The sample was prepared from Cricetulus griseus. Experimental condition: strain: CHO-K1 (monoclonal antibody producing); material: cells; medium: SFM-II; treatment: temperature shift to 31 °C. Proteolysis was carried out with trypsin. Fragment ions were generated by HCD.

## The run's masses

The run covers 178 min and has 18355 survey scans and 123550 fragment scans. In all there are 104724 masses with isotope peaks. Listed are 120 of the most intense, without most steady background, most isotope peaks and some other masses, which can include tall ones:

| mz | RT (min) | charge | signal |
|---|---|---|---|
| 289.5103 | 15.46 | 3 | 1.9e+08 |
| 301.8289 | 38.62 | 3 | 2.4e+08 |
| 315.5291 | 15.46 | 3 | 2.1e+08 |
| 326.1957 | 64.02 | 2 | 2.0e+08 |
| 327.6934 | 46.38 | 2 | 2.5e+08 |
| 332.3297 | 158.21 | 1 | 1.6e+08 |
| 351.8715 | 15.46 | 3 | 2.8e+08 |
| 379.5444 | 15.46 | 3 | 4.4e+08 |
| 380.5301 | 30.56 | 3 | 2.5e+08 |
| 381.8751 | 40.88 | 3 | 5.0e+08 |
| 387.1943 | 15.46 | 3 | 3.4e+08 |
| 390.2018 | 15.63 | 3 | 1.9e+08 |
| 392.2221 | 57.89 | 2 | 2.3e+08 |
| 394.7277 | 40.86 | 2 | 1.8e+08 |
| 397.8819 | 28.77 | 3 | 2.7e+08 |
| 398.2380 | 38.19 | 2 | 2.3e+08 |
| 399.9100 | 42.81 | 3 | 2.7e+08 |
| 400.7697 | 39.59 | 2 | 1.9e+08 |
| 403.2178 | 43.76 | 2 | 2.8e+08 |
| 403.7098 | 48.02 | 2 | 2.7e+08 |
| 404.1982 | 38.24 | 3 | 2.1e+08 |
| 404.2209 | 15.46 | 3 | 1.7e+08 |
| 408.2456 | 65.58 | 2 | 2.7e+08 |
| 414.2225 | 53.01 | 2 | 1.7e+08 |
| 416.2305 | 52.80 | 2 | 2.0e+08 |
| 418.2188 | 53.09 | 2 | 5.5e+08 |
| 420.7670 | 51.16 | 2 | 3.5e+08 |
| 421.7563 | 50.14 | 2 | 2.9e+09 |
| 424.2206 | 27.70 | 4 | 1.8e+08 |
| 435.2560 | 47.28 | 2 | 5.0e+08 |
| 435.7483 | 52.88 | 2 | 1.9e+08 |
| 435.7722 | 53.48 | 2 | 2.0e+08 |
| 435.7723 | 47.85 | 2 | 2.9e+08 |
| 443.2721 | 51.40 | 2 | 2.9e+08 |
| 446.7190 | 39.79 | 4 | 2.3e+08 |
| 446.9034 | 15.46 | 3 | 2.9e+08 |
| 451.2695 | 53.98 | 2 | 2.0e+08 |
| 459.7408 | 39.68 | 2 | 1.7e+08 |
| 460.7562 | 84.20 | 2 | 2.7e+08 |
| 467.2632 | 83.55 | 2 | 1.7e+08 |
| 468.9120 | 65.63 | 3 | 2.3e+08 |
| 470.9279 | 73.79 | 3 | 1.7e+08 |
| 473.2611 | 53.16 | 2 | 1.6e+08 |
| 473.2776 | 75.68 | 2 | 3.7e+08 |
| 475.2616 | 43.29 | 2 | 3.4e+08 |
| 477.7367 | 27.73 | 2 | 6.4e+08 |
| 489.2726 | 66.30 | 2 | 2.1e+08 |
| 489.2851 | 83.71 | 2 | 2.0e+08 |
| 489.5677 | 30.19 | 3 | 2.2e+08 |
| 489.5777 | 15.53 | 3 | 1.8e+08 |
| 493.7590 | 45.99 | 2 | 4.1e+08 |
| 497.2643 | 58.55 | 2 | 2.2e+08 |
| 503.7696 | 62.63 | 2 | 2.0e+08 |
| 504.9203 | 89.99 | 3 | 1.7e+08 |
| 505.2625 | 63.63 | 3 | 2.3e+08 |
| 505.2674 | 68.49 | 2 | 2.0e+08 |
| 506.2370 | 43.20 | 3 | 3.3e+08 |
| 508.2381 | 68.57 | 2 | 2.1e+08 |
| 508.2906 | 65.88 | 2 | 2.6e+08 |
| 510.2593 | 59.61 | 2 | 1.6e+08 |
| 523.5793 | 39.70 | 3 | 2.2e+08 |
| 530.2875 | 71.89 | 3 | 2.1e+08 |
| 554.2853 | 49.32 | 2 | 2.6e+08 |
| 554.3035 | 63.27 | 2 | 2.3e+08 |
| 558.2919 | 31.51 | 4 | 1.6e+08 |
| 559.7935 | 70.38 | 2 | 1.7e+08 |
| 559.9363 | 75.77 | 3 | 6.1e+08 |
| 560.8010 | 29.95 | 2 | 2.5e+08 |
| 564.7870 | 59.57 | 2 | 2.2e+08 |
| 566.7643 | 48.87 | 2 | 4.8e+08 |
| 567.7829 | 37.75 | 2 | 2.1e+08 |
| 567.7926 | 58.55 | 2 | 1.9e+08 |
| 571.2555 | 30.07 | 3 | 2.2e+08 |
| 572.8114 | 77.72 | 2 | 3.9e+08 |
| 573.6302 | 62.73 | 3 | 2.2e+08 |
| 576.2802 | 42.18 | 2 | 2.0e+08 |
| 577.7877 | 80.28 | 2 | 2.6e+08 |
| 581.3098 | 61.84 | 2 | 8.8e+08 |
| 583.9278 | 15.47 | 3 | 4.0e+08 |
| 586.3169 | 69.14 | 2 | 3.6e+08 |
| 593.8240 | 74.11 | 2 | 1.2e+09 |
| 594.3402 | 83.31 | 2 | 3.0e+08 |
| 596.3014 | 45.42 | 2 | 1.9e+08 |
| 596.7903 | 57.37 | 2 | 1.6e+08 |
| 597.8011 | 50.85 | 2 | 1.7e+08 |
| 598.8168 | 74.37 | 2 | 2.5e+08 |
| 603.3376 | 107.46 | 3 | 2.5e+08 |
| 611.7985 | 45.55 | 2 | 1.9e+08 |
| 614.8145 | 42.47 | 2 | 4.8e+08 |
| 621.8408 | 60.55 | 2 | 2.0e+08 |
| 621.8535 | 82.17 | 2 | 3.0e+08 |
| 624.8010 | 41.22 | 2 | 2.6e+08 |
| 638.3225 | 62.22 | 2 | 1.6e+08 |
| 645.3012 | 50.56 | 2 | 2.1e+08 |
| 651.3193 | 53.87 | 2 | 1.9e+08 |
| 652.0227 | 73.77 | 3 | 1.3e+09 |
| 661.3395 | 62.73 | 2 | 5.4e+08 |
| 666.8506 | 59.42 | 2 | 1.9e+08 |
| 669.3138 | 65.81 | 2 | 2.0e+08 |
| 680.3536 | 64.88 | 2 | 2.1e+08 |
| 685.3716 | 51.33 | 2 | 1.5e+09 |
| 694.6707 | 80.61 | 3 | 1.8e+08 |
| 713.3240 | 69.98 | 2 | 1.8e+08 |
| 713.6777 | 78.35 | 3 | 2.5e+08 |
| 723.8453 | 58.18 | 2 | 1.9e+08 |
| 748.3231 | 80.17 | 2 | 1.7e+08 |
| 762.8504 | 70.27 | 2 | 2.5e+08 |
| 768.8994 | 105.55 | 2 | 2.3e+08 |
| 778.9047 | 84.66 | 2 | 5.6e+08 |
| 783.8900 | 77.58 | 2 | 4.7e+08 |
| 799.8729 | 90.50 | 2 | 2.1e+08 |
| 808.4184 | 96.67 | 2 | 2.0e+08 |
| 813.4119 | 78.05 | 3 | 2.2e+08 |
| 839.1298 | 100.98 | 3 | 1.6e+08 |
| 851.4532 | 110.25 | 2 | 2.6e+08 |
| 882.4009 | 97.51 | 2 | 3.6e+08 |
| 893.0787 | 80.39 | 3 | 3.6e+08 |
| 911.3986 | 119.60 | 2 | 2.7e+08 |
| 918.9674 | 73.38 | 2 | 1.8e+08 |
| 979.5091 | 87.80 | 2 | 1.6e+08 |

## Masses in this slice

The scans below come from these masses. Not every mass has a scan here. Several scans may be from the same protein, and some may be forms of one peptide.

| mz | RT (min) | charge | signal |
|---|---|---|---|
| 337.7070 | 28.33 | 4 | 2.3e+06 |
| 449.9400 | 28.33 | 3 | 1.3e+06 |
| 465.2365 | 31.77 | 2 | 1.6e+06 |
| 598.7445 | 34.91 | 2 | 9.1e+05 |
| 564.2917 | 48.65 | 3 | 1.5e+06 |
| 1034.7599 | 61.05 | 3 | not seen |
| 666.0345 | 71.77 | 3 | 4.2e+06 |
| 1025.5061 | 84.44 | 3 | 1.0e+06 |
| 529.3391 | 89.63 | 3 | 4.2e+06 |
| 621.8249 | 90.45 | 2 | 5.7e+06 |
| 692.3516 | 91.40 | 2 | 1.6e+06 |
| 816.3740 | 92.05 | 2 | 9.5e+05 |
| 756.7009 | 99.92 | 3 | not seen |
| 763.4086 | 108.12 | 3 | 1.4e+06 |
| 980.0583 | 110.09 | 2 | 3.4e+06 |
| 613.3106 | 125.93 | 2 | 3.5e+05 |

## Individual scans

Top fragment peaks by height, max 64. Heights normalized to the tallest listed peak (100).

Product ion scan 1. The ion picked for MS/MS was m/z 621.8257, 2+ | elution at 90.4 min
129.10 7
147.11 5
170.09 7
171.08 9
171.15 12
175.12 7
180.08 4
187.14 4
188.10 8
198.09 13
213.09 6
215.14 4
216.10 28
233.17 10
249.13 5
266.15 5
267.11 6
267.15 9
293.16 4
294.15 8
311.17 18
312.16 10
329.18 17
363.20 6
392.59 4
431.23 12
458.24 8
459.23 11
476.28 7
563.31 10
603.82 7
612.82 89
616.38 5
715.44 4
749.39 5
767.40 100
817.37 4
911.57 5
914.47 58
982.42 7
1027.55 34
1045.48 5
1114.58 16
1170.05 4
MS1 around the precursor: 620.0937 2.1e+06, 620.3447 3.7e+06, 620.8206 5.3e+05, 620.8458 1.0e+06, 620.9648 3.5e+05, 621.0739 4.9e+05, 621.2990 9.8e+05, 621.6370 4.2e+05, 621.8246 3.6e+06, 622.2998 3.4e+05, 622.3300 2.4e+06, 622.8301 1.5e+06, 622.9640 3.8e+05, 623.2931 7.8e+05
Possible peptides:
1. QSLFFGSLTSR (0.99)
Source protein: Mitochondrial import inner membrane translocase subunit TIM50 (Timm50, A0A9J7GGM2)
Peaks accounted for:
  175.12 y1
  363.20 y3
  476.28 y4
  563.31 y5
  767.40 y7
  914.47 y8
  1027.55 y9
  1114.58 y10
  216.10 b2
  329.18 b3
  749.39 y7-H2O
  198.09 b2-H2O
  311.17 b3-H2O
  312.16 b3-NH3
  458.24 b4-H2O
  459.23 b4-NH3
  188.10 a2
  612.82 parent-H2O^2
  187.14 int LT-CO
  215.14 int LT

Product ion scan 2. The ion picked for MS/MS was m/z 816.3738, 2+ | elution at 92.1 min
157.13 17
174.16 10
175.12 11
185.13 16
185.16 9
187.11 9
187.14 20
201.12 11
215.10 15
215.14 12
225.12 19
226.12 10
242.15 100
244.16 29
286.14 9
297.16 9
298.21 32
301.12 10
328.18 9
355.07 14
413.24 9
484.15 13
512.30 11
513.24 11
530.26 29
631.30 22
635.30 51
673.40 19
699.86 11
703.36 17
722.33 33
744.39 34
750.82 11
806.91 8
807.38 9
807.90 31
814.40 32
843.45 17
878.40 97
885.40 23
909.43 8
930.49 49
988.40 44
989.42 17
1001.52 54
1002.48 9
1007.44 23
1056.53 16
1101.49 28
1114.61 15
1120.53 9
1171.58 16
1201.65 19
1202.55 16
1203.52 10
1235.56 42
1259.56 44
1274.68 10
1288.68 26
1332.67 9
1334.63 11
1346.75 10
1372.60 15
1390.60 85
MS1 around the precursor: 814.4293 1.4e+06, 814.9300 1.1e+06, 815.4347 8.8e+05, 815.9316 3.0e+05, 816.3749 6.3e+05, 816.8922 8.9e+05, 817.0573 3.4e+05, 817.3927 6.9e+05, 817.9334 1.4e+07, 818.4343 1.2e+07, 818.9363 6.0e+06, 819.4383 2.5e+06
Possible peptides:
1. [Gln->pyro-Glu]-QGDM[Oxidation]SLASVLTPEER (0.90)
Source protein: EPM2A-interacting protein 1 (Epm2aip1, G3HTA6)
Peaks accounted for:
  175.12 y1
  530.26 y4
  631.30 y5
  744.39 y6
  843.45 y7
  930.49 y8
  1001.52 y9
  1114.61 y10
  1201.65 y11
  807.38 parent-H2O^2

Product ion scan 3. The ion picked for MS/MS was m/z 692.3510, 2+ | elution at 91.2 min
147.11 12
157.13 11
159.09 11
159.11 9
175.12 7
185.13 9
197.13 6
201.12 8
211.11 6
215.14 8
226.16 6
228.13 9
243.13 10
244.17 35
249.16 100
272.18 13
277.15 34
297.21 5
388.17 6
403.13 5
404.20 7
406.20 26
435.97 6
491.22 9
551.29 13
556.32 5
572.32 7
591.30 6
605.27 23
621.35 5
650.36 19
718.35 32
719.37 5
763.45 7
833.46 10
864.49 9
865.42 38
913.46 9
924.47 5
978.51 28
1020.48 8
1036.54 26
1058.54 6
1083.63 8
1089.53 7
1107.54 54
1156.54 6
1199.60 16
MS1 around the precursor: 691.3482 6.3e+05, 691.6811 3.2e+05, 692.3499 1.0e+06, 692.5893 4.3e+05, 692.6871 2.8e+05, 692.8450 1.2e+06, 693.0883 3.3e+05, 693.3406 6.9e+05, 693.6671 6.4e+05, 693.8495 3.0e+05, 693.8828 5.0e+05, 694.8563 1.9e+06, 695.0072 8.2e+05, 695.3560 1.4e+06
Possible peptides:
1. YIELFLNSC[Carbamidomethyl]PK (0.99)
Source protein: G-rich sequence factor 1 (Grsf1, A0A8C2MPR8)
Peaks accounted for:
  147.11 y1
  244.17 y2
  404.20 y3
  491.22 y4
  605.27 y5
  718.35 y6
  865.42 y7
  978.51 y8
  1107.54 y9
  277.15 b2
  406.20 b3
  226.16 y2-H2O
  1089.53 y9-H2O
  249.16 a2
  215.14 int IE-CO
  228.13 int LN
  243.13 int IE
Further peaks fit a co-eluting peptide: ALYGDTLVTGFAR/2 at m/z 692.36, with y1 175.12, b2 185.13, y5 551.29, y6 650.36, y8 864.49, y10 1036.54, y11 1199.60

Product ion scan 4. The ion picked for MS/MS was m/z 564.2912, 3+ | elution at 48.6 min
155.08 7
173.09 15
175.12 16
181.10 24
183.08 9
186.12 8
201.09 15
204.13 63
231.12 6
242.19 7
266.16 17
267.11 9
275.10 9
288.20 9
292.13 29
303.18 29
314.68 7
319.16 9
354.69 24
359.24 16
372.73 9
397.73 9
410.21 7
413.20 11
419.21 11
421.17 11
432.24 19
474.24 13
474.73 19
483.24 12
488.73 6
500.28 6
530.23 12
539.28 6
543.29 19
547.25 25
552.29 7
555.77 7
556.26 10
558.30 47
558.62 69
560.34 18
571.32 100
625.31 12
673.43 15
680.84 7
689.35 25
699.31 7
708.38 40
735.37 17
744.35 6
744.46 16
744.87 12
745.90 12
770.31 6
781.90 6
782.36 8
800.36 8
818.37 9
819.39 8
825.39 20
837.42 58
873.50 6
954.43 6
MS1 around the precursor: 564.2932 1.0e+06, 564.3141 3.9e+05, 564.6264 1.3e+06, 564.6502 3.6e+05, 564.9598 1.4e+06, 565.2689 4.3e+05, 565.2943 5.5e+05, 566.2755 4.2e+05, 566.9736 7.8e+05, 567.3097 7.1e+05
Possible peptides:
1. EAIKDC[Carbamidomethyl]TEALKLDGK (0.99)
Source protein: Mitochondrial import receptor subunit TOM34 (Tomm34, A0A3L7HDR5)
Peaks accounted for:
  204.13 y2
  319.16 y3
  432.24 y4
  560.34 y5
  673.43 y6
  744.46 y7
  372.73 y7^2
  873.50 y8
  625.31 y11^2
  689.35 y12^2
  745.90 y13^2
  201.09 b2
  818.37 b7
  186.12 y2-H2O
  680.84 y12-NH3^2
  183.08 b2-H2O
  539.28 b5-H2O
  699.31 b6-H2O
  800.36 b7-H2O
  735.37 b13-H2O^2
  173.09 a2
  558.62 parent-NH3^3

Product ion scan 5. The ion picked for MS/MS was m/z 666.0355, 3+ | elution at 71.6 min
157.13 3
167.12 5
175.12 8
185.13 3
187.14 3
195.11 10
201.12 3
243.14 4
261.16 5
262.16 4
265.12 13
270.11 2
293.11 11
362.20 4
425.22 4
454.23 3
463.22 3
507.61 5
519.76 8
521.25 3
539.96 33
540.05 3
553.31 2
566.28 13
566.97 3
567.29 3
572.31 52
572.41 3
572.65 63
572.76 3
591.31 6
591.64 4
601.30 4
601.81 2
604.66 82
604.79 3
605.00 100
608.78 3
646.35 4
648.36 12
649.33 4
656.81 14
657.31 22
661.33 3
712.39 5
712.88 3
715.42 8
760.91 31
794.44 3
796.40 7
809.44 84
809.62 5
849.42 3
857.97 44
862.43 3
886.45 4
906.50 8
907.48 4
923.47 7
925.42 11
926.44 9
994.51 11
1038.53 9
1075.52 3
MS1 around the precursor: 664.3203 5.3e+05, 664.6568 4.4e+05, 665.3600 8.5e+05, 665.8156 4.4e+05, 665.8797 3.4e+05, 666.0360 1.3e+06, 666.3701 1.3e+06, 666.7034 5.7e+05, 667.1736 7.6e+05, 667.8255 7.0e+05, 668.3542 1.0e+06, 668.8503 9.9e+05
Possible peptides:
1. LAPPPPPRAPEQVAEIASR (0.90)
Source protein: Mitochondrial import inner membrane translocase subunit TIM50 (Timm50, A0A9J7GGM2)
Peaks accounted for:
  175.12 y1
  262.16 y2
  646.35 y6
  712.39 y13^2
  760.91 y14^2
  809.44 y15^2
  857.97 y16^2
  572.31 y16^3
  906.50 y17^2
  604.66 y17^3
  185.13 b2
  167.12 b2-H2O
  553.31 b11-H2O^2
  157.13 a2
  572.65 y16^3 isotope
  605.00 y17^3 isotope

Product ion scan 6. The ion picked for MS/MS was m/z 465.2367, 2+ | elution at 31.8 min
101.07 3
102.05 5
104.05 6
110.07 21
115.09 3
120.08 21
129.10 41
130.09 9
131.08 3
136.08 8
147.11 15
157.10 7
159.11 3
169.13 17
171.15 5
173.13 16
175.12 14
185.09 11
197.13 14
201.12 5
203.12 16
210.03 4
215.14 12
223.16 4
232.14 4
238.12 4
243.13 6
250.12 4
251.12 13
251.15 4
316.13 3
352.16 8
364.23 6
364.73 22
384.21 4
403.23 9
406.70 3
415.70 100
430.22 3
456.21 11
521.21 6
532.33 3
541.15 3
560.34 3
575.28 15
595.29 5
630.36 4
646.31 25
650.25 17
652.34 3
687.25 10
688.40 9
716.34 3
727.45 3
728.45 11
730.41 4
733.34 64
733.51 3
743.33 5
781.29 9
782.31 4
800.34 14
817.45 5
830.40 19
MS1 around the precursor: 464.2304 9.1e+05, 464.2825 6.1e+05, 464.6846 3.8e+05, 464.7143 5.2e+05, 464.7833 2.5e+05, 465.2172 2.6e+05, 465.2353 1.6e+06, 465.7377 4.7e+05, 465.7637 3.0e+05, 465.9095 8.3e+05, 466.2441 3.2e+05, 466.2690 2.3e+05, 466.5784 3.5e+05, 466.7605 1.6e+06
Possible peptides:
1. VPSAGDVER (0.99)
Source protein: Mitochondrial import receptor subunit TOM34 (Tomm34, A0A3L7HDR5)
Peaks accounted for:
  175.12 y1
  403.23 y3
  575.28 y5
  646.31 y6
  733.34 y7
  830.40 y8
  415.70 y8^2
  197.13 b2
  251.12 y4-NH3^2
  406.70 y8-H2O^2
  169.13 a2
  157.10 int PS-CO
  185.09 int PS
  102.05 immonium E

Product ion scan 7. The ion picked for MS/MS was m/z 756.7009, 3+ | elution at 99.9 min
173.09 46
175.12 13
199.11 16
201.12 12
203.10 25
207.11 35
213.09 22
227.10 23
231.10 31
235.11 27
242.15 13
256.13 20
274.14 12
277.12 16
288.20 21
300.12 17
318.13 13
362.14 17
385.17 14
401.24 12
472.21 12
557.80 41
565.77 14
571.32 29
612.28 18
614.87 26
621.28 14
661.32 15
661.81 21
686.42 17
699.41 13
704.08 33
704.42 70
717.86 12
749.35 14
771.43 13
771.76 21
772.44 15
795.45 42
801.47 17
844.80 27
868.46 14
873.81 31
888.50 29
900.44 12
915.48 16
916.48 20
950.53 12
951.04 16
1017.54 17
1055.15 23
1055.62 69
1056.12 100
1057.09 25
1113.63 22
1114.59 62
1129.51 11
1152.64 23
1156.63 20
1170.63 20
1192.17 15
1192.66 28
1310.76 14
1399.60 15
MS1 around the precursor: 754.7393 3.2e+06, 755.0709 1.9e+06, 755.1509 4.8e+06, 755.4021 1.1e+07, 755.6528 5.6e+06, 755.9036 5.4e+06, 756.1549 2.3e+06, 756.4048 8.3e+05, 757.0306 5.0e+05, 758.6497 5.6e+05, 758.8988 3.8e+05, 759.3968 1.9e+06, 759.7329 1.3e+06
Possible peptides:
1. TGEAYVQFEEPEMANQALLK (0.90)
Source protein: G-rich sequence factor 1 (Grsf1, A0A8C2MPR8)
Peaks accounted for:
  686.42 y6
  888.50 y8
  1017.54 y9
  1114.59 y10
  557.80 y10^2
  621.28 b6
  749.35 b7
Further peaks fit a co-eluting peptide: TATESFASDPILYRPVAVALDTKGPEIR/4 at m/z 755.15, with b2 173.09, y1 175.12, b3 274.14, y2 288.20, y5 571.32, y6 699.41, y8 915.48

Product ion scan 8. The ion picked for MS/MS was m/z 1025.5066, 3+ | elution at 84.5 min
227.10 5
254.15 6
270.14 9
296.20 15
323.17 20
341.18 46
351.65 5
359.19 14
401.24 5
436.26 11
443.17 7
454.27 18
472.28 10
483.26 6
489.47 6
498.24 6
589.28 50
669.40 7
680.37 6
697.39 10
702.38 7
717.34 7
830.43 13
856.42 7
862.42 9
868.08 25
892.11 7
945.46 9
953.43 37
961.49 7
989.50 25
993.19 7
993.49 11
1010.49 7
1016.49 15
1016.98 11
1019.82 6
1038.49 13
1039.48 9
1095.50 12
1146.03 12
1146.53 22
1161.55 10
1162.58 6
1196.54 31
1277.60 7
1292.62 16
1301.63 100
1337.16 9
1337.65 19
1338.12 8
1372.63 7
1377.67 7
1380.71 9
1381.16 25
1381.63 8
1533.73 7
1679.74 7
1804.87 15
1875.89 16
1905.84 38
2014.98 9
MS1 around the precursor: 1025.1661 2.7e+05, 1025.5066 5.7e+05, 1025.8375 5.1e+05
Possible peptides:
1. LSLSAPLTTNGLPESTDSKESDLQPSEEK with an M+1 precursor (0.90)
Source protein: Serine/threonine-protein phosphatase 4 regulatory subunit 2 isoform X2 (Ppp4r2, A0A9J7GKL7)
Peaks accounted for:
  589.28 y5
  717.34 y6
  830.43 y7
  945.46 y8
  1679.74 y15
  1905.84 y17
  953.43 y17^2
  1038.49 y19^2
  1095.50 y20^2
  1146.03 y21^2
  1196.54 y22^2
  1301.63 y24^2
  1337.16 y25^2
  401.24 b4
  472.28 b5
  1292.62 y24-H2O^2
  296.20 b3-H2O
  454.27 b5-H2O
  227.10 int PE
  359.19 int SLSA
  1146.53 y21^2 isotope
  1337.65 y25^2 isotope

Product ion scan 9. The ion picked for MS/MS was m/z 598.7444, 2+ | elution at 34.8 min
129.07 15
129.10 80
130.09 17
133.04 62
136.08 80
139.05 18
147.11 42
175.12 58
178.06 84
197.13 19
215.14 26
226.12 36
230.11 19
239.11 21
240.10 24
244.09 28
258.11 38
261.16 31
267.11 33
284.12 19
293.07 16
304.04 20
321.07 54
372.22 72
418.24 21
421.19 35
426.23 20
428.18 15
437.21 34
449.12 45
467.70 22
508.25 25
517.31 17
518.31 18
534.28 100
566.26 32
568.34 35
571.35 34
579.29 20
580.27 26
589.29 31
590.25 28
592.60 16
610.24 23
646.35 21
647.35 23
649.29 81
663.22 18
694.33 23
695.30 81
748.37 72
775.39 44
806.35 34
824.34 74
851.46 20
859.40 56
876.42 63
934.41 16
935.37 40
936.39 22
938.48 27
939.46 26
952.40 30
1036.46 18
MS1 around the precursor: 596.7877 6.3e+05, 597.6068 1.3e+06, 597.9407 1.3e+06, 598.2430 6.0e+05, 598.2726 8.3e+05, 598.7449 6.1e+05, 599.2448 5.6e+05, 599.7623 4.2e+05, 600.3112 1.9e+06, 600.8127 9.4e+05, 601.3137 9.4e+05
Possible peptides:
1. C[Carbamidomethyl]C[Carbamidomethyl]QVDLC[Carbamidomethyl]NK (0.99)
Source protein: MAC-inhibitory protein (Cd59, A0A9J7H2U5)
Peaks accounted for:
  147.11 y1
  261.16 y2
  421.19 y3
  534.28 y4
  649.29 y5
  748.37 y6
  876.42 y7
  1036.46 y8
  321.07 b2
  449.12 b3
  663.22 b5
  129.10 y1-H2O
  130.09 y1-NH3
  859.40 y7-NH3
  133.04 a1
  293.07 a2
Further peaks fit a co-eluting peptide: HELQANC[Carbamidomethyl]YEEVKDR/3 at m/z 597.61, with y1 175.12, b2 267.11, y3 418.24, b4 508.25, b5 579.29, y5 646.35, y6 775.39

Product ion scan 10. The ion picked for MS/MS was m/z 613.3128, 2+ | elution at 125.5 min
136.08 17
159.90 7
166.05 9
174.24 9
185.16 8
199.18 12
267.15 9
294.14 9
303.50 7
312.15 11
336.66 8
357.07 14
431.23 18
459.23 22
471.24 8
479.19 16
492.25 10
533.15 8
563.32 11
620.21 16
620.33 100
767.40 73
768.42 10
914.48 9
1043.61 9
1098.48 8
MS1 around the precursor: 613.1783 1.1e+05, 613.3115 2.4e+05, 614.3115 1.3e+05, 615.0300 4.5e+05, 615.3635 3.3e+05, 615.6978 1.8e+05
Compared with scan 1, the neutral mass is about 17.03 Da lighter. Recurring here: scan 1's y5, y7 and y8. Moved by the same mass: scan 1's b3 to 312.15.
Possible peptides:
1. [Gln->pyro-Glu]-QSLFFGSLTSR (0.90)
Source protein: Mitochondrial import inner membrane translocase subunit TIM50 (Timm50, A0A9J7GGM2)
Peaks accounted for:
  563.32 y5
  620.33 y6
  767.40 y7
  914.48 y8
  312.15 b3
  459.23 b4
  294.14 b3-H2O
  431.23 a4

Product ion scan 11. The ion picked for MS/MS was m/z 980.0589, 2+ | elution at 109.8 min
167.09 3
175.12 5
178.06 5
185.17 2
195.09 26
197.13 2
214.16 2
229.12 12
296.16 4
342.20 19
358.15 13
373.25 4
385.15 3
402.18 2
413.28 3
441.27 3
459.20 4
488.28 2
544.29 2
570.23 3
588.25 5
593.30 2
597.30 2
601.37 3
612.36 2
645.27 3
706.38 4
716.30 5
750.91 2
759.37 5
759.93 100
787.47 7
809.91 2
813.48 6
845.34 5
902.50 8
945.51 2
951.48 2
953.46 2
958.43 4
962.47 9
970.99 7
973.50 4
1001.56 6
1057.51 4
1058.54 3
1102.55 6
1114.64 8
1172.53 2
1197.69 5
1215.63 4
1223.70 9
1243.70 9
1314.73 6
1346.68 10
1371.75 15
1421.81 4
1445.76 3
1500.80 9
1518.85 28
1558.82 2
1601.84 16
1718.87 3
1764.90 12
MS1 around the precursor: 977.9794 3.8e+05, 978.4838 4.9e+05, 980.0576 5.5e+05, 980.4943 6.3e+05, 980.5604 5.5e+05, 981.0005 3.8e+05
Possible peptides:
1. VELVPPTPAEIPAAIQSVK (0.90)
Source protein: Histone-lysine N-methyltransferase 2A (H671_4g12979, A0A061I640)
Peaks accounted for:
  813.48 y8
  1223.70 y12
  612.36 y12^2
  1421.81 y14
  1518.85 y15
  759.93 y15^2
  229.12 b2
  342.20 b3
  441.27 b4
  1243.70 b12
  1314.73 b13
  750.91 y15-H2O^2
  413.28 a4
  197.13 int VP
  296.16 int PPT
  593.30 int PPTPAE
Further peaks fit a co-eluting peptide: GHYTEGAELVDSVLDVVR/2 at m/z 979.99, with y1 175.12, b2 195.09, b3 358.15, y3 373.25, b4 459.20, y4 488.28, y5 601.37, b7 716.30, y7 787.47, b8 845.34, y8 902.50, b9 958.43, y9 1001.56, y13 1371.75, y14 1500.80, y15 1601.84, y16 1764.90

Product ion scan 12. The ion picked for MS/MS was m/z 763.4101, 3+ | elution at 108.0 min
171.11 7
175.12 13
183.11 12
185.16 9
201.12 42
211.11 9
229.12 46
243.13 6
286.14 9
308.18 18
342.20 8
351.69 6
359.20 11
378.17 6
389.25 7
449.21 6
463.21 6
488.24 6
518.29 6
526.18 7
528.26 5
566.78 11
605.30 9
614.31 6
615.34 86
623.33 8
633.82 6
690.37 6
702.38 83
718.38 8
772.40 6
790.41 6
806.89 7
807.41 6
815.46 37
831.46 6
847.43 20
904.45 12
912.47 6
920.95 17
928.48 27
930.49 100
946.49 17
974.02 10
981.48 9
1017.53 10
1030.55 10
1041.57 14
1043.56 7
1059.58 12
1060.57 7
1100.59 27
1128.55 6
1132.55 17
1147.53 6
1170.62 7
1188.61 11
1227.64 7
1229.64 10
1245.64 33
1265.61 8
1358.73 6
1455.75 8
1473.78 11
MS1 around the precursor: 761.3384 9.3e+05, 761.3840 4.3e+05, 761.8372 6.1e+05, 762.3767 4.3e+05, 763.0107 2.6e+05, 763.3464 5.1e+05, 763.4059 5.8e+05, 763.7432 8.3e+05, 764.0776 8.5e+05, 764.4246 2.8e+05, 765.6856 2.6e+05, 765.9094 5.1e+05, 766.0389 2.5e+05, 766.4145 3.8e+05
Possible peptides:
1. EVLPDHVGVLEGIDLSPEITR (0.99)
Source protein: EPM2A-interacting protein 1 (Epm2aip1, G3HTA6)
Peaks accounted for:
  175.12 y1
  389.25 y3
  518.29 y4
  615.34 y5
  308.18 y5^2
  702.38 y6
  351.69 y6^2
  815.46 y7
  930.49 y8
  1043.56 y9
  1100.59 y10
  1229.64 y11
  974.02 y18^2
  1030.55 y19^2
  229.12 b2
  342.20 b3
  790.41 b7
  847.43 b8
  946.49 b9
  1059.58 b10
  1188.61 b11
  1245.64 b12
  623.33 b12^2
  1358.73 b13
  912.47 y8-H2O
  211.11 b2-H2O
  772.40 b7-H2O
  928.48 b9-H2O
  1041.57 b10-H2O
  1170.62 b11-H2O
  1227.64 b12-H2O
  1455.75 b14-H2O
  201.12 a2
  171.11 int GI
  243.13 int LE
  286.14 int GID
  449.21 int PDHV
  605.30 int PDHVGV

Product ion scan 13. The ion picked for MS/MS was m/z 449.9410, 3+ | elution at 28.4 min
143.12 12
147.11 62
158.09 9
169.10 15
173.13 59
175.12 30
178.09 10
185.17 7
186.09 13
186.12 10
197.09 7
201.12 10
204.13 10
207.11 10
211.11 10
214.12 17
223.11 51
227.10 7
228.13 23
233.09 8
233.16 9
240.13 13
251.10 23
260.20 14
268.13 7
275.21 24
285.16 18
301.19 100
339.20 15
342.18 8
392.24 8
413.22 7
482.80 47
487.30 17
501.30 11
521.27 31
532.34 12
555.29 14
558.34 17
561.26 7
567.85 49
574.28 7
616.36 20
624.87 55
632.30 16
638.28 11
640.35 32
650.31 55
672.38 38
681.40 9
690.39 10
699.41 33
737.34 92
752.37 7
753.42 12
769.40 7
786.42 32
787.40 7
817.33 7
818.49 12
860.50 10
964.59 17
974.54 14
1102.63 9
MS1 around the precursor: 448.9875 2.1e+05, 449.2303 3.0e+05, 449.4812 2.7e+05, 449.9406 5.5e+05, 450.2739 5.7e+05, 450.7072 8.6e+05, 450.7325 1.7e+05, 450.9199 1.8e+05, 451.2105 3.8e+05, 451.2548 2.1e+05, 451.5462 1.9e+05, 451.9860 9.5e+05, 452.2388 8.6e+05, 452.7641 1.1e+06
Possible peptides:
1. VNAVPRPIPEKK (0.99)
Source protein: Transmembrane 9 superfamily member (Tm9sf3, A0A8C2MUU4)
Peaks accounted for:
  147.11 y1
  275.21 y2
  501.30 y4
  964.59 y8
  482.80 y8^2
  532.34 y9^2
  567.85 y10^2
  624.87 y11^2
  214.12 b2
  285.16 b3
  616.36 y11-NH3^2
  197.09 b2-NH3
  268.13 b3-NH3
  186.12 a2
  690.39 int PRPIPE

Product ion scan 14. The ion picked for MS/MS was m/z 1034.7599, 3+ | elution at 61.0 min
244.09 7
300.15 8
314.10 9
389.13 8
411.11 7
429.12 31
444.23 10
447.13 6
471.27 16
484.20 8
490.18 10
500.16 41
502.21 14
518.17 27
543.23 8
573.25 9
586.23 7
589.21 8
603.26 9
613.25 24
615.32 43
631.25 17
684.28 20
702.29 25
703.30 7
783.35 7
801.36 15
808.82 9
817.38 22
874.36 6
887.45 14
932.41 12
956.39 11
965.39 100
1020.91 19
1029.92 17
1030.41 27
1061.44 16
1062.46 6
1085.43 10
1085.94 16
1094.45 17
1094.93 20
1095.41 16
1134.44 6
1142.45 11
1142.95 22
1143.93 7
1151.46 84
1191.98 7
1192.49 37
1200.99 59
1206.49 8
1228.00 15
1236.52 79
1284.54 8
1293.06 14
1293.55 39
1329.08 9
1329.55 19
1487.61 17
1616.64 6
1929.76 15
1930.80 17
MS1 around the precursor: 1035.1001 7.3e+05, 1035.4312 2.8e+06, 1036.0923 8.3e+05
Possible peptides:
1. ESDDALAVNEEPSEEGTHMEDSDGSPAQR (0.99)
Source protein: Serine/threonine-protein phosphatase 4 regulatory subunit 2 isoform X2 (Ppp4r2, A0A9J7GKL7)
Peaks accounted for:
  471.27 y4
  615.32 y6
  817.38 y8
  932.41 y9
  1061.44 y10
  1192.49 y11
  1329.55 y12
  1487.61 y14
  1616.64 y15
  808.82 y15^2
  1929.76 y18
  965.39 y18^2
  1029.92 y19^2
  1094.45 y20^2
  1151.46 y21^2
  1200.99 y22^2
  1236.52 y23^2
  1293.06 y24^2
  447.13 b4
  518.17 b5
  631.25 b6
  702.29 b7
  801.36 b8
  1085.94 b20^2
  956.39 y18-H2O^2
  1020.91 y19-H2O^2
  1085.43 y20-H2O^2
  1142.45 y21-H2O^2
  1142.95 y21-NH3^2
  1191.98 y22-H2O^2
  1228.00 y23-NH3^2
  1284.54 y24-NH3^2
  314.10 b3-H2O
  429.12 b4-H2O
  500.16 b5-H2O
  613.25 b6-H2O
  684.28 b7-H2O
  783.35 b8-H2O
  1134.44 b21-H2O^2
  490.18 a5
  603.26 a6
  244.09 int NE
  300.15 int DAL
  389.13 int SDDA

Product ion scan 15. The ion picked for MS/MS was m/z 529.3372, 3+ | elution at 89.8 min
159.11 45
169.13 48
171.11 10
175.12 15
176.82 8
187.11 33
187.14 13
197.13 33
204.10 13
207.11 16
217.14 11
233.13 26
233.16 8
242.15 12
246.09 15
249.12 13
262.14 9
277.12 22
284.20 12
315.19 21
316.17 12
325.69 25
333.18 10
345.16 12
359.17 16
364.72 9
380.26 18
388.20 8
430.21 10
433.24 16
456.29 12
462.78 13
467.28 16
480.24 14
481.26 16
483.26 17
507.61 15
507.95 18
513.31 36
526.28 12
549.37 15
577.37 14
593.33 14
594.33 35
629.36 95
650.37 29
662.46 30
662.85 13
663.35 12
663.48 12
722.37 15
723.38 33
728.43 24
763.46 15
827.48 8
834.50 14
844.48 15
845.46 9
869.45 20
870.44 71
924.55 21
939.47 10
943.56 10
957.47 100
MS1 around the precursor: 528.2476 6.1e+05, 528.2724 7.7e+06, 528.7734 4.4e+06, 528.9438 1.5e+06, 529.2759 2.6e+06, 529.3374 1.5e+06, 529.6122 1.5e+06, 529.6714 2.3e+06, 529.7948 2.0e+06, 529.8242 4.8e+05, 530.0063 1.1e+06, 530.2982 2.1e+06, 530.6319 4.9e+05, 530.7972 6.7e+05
Possible peptides:
1. LKLPPIPVVPVSAQK (0.90)
Source protein: Mitochondrial import receptor subunit TOM34 (Tomm34, A0A3L7HDR5)
Peaks accounted for:
  433.24 y4
  629.36 y6
  315.19 y6^2
  728.43 y7
  364.72 y7^2
  827.48 y8
  924.55 y9
  462.78 y9^2
  549.37 b5
  662.46 b6
  380.26 b7^2
  169.13 b3-H2O^2
  483.26 int PVSAQ

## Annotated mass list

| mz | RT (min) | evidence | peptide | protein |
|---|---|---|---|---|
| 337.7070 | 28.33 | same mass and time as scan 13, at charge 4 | VNAVPRPIPEKK | Tm9sf3 |
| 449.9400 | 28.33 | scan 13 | VNAVPRPIPEKK | Tm9sf3 |
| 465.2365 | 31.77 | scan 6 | VPSAGDVER | Tomm34 |
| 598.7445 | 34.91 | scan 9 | C[Carbamidomethyl]C[Carbamidomethyl]QVDLC[Carbamidomethyl]NK | Cd59 |
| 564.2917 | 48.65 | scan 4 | EAIKDC[Carbamidomethyl]TEALKLDGK | Tomm34 |
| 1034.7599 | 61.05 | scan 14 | ESDDALAVNEEPSEEGTHMEDSDGSPAQR | Ppp4r2 |
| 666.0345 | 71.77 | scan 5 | LAPPPPPRAPEQVAEIASR | Timm50 |
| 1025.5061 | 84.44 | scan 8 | LSLSAPLTTNGLPESTDSKESDLQPSEEK with an M+1 precursor | Ppp4r2 |
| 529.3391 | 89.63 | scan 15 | LKLPPIPVVPVSAQK | Tomm34 |
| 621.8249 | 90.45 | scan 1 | QSLFFGSLTSR | Timm50 |
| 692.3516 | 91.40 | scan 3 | YIELFLNSC[Carbamidomethyl]PK | Grsf1 |
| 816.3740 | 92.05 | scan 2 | [Gln->pyro-Glu]-QGDM[Oxidation]SLASVLTPEER | Epm2aip1 |
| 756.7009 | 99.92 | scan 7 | TGEAYVQFEEPEMANQALLK | Grsf1 |
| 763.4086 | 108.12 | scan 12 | EVLPDHVGVLEGIDLSPEITR | Epm2aip1 |
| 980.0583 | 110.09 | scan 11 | VELVPPTPAEIPAAIQSVK | Histone-lysine N-methyltransferase 2A (A0A061I640) |
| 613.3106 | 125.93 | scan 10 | [Gln->pyro-Glu]-QSLFFGSLTSR | Timm50 |

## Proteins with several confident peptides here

- Scans 1, 5 and 10: 2 peptides of Mitochondrial import inner membrane translocase subunit TIM50 (Timm50, A0A9J7GGM2). These scans cover residues 107-125 and 417-427 of its 435 residues.
- Scans 2 and 12: 2 peptides of EPM2A-interacting protein 1 (Epm2aip1, G3HTA6). These scans cover residues 83-97 and 132-152 of its 606 residues.
- Scans 3 and 7: 2 peptides of G-rich sequence factor 1 (Grsf1, A0A8C2MPR8). These scans cover residues 301-320 and 479-489 of its 491 residues.
- Scans 4, 6 and 15: 3 peptides of Mitochondrial import receptor subunit TOM34 (Tomm34, A0A3L7HDR5). These scans cover residues 142-156, 182-190 and 243-257 of its 307 residues.
- Scans 8 and 14: 2 peptides of Serine/threonine-protein phosphatase 4 regulatory subunit 2 isoform X2 (Ppp4r2, A0A9J7GKL7). These scans cover residues 183-211 and 332-360 of its 421 residues.